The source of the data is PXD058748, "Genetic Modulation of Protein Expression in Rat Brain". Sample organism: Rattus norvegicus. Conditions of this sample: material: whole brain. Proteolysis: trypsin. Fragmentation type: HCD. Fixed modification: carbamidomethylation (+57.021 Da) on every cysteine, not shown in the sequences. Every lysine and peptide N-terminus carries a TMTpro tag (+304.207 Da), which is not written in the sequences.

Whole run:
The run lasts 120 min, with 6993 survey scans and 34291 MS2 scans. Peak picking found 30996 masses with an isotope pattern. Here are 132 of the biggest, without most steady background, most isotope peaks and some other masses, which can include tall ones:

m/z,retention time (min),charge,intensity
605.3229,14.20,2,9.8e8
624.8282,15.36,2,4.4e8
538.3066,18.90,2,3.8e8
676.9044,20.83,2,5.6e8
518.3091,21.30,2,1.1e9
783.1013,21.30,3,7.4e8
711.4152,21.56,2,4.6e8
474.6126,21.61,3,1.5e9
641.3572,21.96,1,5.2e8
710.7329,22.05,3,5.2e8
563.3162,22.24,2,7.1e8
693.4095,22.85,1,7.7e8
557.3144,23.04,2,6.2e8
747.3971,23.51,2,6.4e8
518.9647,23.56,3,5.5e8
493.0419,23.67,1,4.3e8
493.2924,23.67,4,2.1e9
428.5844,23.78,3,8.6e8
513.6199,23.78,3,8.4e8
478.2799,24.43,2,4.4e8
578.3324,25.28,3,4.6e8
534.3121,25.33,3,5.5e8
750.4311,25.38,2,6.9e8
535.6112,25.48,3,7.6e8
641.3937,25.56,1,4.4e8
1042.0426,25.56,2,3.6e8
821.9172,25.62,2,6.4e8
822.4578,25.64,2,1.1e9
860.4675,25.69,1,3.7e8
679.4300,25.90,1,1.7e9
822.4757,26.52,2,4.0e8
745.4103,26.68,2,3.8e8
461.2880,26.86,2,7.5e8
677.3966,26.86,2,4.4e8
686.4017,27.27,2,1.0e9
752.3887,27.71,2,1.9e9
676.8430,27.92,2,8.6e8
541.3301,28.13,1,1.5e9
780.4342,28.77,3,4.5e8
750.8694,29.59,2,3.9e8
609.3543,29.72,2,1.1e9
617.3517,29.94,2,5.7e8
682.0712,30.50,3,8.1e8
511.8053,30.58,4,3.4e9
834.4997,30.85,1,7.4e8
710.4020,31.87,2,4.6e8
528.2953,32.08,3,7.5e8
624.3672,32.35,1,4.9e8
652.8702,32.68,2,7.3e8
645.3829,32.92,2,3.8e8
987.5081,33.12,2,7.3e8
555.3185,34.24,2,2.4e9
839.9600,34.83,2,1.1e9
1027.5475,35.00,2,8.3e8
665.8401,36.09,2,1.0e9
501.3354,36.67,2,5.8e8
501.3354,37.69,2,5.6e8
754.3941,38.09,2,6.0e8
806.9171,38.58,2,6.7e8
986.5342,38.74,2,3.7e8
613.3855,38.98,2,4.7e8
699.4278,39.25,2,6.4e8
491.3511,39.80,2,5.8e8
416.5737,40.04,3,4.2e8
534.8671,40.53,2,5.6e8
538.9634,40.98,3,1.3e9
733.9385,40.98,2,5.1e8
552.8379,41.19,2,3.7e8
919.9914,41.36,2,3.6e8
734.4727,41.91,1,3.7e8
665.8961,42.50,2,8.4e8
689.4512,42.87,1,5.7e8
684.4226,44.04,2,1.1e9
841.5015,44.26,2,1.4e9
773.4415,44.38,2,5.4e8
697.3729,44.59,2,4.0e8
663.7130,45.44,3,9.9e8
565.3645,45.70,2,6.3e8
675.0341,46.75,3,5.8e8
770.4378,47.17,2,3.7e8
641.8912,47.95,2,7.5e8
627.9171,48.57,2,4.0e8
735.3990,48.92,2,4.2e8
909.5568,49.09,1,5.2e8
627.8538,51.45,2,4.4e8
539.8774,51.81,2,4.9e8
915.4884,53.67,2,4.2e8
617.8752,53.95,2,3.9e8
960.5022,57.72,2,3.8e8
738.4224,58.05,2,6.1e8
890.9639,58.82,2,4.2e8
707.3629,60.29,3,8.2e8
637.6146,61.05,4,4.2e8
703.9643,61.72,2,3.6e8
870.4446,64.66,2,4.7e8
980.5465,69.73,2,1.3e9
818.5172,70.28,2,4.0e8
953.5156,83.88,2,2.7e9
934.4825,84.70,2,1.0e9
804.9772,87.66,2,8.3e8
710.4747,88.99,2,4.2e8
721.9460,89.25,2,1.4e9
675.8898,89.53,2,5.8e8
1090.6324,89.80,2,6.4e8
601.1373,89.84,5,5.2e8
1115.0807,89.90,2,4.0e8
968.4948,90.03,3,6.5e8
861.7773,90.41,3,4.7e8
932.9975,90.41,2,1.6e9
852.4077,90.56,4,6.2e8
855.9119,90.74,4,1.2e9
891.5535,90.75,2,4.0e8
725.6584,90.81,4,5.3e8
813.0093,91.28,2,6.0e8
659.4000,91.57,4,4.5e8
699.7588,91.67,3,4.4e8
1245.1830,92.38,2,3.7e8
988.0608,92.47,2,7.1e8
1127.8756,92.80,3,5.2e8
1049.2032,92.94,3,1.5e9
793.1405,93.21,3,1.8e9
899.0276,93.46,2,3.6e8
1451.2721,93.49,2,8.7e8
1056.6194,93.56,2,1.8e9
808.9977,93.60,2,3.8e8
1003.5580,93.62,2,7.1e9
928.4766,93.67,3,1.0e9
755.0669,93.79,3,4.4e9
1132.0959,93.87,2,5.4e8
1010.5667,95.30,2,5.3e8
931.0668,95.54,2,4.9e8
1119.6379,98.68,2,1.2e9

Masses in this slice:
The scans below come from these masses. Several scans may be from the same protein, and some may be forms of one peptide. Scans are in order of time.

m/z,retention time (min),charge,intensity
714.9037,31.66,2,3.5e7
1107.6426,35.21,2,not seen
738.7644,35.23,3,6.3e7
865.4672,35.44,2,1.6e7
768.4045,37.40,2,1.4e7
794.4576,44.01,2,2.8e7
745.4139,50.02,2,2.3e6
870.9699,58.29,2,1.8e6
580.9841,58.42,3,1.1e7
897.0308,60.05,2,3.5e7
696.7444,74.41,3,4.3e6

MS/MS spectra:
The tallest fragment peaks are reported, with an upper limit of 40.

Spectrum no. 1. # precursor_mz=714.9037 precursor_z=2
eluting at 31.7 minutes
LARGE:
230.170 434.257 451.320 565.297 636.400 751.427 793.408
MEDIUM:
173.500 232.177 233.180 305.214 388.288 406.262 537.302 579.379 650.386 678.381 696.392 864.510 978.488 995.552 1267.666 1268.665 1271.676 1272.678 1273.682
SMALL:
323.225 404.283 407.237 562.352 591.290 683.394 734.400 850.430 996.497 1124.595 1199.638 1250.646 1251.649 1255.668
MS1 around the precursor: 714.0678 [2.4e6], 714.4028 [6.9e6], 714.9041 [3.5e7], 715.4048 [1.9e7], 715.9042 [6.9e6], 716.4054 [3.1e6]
Peptide call: not identified

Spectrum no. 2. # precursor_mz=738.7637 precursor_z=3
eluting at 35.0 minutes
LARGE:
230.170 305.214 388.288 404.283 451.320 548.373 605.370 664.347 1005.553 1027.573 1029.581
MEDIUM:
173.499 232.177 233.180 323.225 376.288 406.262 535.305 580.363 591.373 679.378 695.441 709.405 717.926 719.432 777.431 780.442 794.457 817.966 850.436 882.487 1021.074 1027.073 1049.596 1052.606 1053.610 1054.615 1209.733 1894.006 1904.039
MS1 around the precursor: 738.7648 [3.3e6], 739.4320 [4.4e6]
Peptide call: TEELKPQAEEK, very high
From: G3BP stress granule assembly factor 2 (G3bp2, A0ABK0L449)
Peak identities:
  305.214 cleaved tag
  406.262 b1
  451.320 y1
  535.305 b2
  580.363 y2
  605.370 b5^2+
  664.347 b3
  709.405 y3
  717.926 b7^2+
  719.432 y7^2+
  777.431 b4
  780.442 y4
  817.966 b9^2+
  882.487 b10^2+
  1005.553 y6
  1209.733 b5

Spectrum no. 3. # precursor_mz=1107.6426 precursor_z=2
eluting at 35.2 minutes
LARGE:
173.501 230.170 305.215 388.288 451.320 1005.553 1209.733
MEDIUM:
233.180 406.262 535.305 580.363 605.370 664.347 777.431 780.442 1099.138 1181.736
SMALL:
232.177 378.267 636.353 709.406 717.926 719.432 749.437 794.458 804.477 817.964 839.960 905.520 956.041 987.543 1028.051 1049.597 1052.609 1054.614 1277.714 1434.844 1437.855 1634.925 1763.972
Same neutral mass as scan 2, at another charge and at about the same time. Shared peaks include scan 2's b7^2+, b9^2+, y1, y2, y3, y4, y6 and y7^2+.
Peptide call: TEELKPQAEEK, very high
From: G3BP stress granule assembly factor 2 (G3bp2, A0ABK0L449)
Peak identities:
  305.215 cleaved tag
  378.267 a1
  406.262 b1
  451.320 y1
  535.305 b2
  580.363 y2
  605.370 b5^2+
  636.353 a3
  664.347 b3
  709.406 y3
  717.926 b7^2+
  719.432 y7^2+
  749.437 a4
  777.431 b4
  780.442 y4
  804.477 int. EELK
  817.964 b9^2+
  987.543 y6-H2O
  1005.553 y6
  1099.138 precursor-NH3^2+
  1181.736 a5
  1209.733 b5
  1434.844 b7
  1437.855 y7
  1634.925 b9
  1763.972 b10

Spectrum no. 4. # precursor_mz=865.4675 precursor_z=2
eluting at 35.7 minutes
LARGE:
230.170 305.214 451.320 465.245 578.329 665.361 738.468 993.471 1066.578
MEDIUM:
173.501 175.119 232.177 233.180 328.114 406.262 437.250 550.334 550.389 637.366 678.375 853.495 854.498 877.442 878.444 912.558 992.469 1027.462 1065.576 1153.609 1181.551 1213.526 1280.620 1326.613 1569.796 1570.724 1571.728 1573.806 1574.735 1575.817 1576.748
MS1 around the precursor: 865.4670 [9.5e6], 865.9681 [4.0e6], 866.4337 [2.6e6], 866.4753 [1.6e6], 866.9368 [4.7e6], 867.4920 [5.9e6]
Peptide call: CLSPDDSTVK, very high
From: Microtubule-associated protein 1A (Map1a, P34926)
Peak identities:
  305.214 cleaved tag
  328.114 int. PDD
  437.250 a1
  451.320 y1
  465.245 b1
  550.334 a2
  550.389 y2
  578.329 b2
  637.366 a3
  665.361 b3
  738.468 y4
  853.495 y5
  854.498 y5 isotope
  877.442 b5
  878.444 b5 isotope
  992.469 b6
  1065.576 y7

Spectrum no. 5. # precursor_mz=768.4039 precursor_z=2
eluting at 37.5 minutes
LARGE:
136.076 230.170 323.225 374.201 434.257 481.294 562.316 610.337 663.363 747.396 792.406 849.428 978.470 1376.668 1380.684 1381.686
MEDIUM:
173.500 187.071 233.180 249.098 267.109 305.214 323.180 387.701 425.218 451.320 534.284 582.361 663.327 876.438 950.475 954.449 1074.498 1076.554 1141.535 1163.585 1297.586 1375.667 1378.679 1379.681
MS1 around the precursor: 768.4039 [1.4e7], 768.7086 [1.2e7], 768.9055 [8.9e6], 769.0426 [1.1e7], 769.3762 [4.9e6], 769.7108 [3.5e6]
Peptide call: NDESGFMK, high
From: Pro-MCH (Pmch, P14200)
Peak identities:
  305.214 cleaved tag
  451.320 y1
  534.284 b2
  582.361 y2
  663.327 b3
  954.449 b6

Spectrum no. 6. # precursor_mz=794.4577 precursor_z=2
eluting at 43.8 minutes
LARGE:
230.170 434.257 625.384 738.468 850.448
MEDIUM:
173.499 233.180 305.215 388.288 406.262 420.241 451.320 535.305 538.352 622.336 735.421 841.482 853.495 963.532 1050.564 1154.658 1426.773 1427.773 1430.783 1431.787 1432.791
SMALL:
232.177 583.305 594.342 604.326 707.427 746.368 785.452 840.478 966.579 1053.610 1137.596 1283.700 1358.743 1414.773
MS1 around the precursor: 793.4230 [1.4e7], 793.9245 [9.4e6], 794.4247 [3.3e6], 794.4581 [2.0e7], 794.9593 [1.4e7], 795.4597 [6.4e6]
Peptide call: ETSLDISSK, very high
From: Microtubule-associated protein 1A (Map1a, P34926)
Peak identities:
  305.215 cleaved tag
  406.262 a1
  434.257 b1
  451.320 y1
  535.305 b2
  538.352 y2
  594.342 a3
  604.326 b3-H2O
  622.336 b3
  625.384 y3
  707.427 a4
  735.421 b4
  738.468 y4
  785.452 precursor-H2O^2+
  850.448 b5
  853.495 y5
  963.532 b6
  966.579 y6
  1050.564 b7
  1053.610 y7
  1137.596 b8
  1154.658 y8

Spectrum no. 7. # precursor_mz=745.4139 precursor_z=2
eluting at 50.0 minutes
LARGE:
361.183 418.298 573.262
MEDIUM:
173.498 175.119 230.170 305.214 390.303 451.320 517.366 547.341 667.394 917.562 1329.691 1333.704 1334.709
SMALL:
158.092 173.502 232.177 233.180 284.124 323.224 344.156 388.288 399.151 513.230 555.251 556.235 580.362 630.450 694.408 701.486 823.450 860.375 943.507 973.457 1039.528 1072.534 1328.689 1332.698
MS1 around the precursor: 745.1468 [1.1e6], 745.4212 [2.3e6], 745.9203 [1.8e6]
Peptide call: IVLATDPDADR, very high
From: RCG40012, isoform CRA_a (Pgm2l1, A6I6M0)
Peak identities:
  158.092 y1-NH3
  175.119 y1
  284.124 int. PDA
  305.214 cleaved tag
  344.156 y3-NH3
  361.183 y3
  390.303 a1
  399.151 int. DPDA
  418.298 b1
  517.366 b2
  555.251 y5-H2O
  556.235 y5-NH3
  573.262 y5
  630.450 b3
  701.486 b4
  860.375 y8
  917.562 b6
  973.457 y9
  1072.534 y10

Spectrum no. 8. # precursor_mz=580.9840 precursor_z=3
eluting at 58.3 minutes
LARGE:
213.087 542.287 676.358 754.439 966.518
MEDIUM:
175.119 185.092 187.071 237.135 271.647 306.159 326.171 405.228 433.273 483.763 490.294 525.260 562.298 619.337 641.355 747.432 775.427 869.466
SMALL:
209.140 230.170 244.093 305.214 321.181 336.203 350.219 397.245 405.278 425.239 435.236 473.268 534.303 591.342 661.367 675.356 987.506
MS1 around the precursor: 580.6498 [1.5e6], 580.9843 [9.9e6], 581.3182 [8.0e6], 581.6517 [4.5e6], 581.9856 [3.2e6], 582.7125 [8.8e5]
Peptide call: QGEGVPDLVHVMR, very high
From: Protein phosphatase 1A (Ppm1a, P20650)
Peak identities:
  175.119 y1
  185.092 int. PD-CO
  187.071 int. GE
  209.140 int. VH-CO
  213.087 int. PD
  237.135 int. VH
  244.093 int. GEG
  271.647 y4^2+
  305.214 cleaved tag
  306.159 y2
  321.181 y5^2+
  326.171 int. PDL
  336.203 int. VHV
  350.219 int. LVH
  405.228 y3
  405.278 a1
  425.239 int. VPDL
  433.273 b1
  435.236 y7^2+
  473.268 b2-NH3
  483.763 y8^2+
  490.294 b2
  525.260 y4-NH3
  542.287 y4
  562.298 int. PDLVH
  591.342 a3
  619.337 b3
  641.355 y5
  661.367 int. PDLVHV
  676.358 b4
  747.432 a5
  754.439 y6
  775.427 b5
  869.466 y7
  966.518 y8
  987.506 b7

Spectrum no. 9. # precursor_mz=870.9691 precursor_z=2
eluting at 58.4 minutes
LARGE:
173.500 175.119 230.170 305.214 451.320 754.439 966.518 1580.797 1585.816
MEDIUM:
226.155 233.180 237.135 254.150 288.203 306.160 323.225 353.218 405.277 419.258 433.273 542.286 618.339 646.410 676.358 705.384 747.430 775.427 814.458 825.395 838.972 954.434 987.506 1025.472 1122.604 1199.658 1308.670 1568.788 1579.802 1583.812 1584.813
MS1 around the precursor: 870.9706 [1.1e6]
Same neutral mass as scan 8, in a different charge state and at about the same time. The peaks in common include that scan's b4, b5, b7, y1, y2, y4, y6 and y8.
Peptide call: QGEGVPDLVHVMR, very high
From: Protein phosphatase 1A (Ppm1a, P20650)
Peak identities:
  175.119 y1
  254.150 int. GVP
  305.214 cleaved tag
  306.160 y2
  405.277 a1
  433.273 b1
  542.286 y4
  676.358 b4
  747.430 a5
  754.439 y6
  775.427 b5
  966.518 y8
  987.506 b7
  1122.604 y10
  1199.658 b9
  1308.670 y12

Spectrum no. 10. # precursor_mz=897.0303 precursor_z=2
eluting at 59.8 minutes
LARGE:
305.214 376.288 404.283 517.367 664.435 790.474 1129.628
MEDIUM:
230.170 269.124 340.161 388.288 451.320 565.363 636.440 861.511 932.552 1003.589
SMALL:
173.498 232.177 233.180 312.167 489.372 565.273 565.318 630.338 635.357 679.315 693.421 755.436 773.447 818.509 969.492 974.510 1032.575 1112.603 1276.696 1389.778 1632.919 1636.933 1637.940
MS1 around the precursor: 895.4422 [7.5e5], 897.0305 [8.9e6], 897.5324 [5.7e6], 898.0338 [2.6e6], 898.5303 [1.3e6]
Peptide call: VLFPGNAPQNK, very high
From: Microtubule-associated protein 1A (Map1a, P34926)
Peak identities:
  269.124 int. PGN
  305.214 cleaved tag
  340.161 int. PQN
  376.288 a1
  404.283 b1
  451.320 y1
  489.372 a2
  517.367 b2
  565.273 int. PGNAPQ
  565.318 y8^2+
  565.363 y2
  630.338 y9-NH3^2+
  636.440 a3
  664.435 b3
  693.421 y3
  773.447 y4-NH3
  790.474 y4
  818.509 b5
  861.511 y5
  932.552 b6
  1003.589 b7
  1032.575 y7
  1112.603 y8-NH3
  1129.628 y8
  1276.696 y9
  1389.778 y10

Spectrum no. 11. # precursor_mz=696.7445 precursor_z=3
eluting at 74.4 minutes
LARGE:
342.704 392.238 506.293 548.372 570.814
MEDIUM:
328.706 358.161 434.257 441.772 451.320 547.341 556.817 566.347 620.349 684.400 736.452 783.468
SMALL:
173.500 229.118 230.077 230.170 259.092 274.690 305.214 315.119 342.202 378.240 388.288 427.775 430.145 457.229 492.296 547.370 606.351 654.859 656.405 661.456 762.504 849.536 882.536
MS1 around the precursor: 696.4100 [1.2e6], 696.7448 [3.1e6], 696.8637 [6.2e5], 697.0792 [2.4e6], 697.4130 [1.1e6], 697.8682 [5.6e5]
Peptide call: ELHVVEEVSTLPK, very high
From: PDZ domain-containing protein 8 (Pdzd8, D3ZXY2)
Peak identities:
  229.118 int. VE
  259.092 int. EE
  274.690 y2^2+
  305.214 cleaved tag
  342.704 b3^2+
  358.161 int. VEE
  392.238 b4^2+
  434.257 b1
  441.772 b5^2+
  451.320 y1
  457.229 int. VVEE
  506.293 b6^2+
  547.341 b2
  548.372 y2
  570.814 b7^2+
  620.349 b8^2+
  654.859 b9-H2O^2+
  656.405 a3
  661.456 y3
  684.400 b3
  762.504 y4
  783.468 b4
  849.536 y5
  882.536 b5

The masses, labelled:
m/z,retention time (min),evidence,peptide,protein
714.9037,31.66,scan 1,unassigned,-
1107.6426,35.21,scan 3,TEELKPQAEEK,G3bp2
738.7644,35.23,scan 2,TEELKPQAEEK,G3bp2
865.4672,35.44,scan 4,CLSPDDSTVK,Map1a
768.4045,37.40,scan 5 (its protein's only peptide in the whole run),NDESGFMK,Pmch (rests on one peptide)
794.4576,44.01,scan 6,ETSLDISSK,Map1a
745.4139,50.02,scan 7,IVLATDPDADR,Pgm2l1
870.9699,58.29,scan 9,QGEGVPDLVHVMR,Ppm1a
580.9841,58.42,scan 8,QGEGVPDLVHVMR,Ppm1a
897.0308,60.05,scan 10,VLFPGNAPQNK,Map1a
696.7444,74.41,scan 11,ELHVVEEVSTLPK,Pdzd8

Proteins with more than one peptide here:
- Scans 4, 6 and 10: 3 peptides of Microtubule-associated protein 1A (Map1a, P34926). These scans cover residues 265-275, 978-987 and 1195-1203 of its 2774 residues.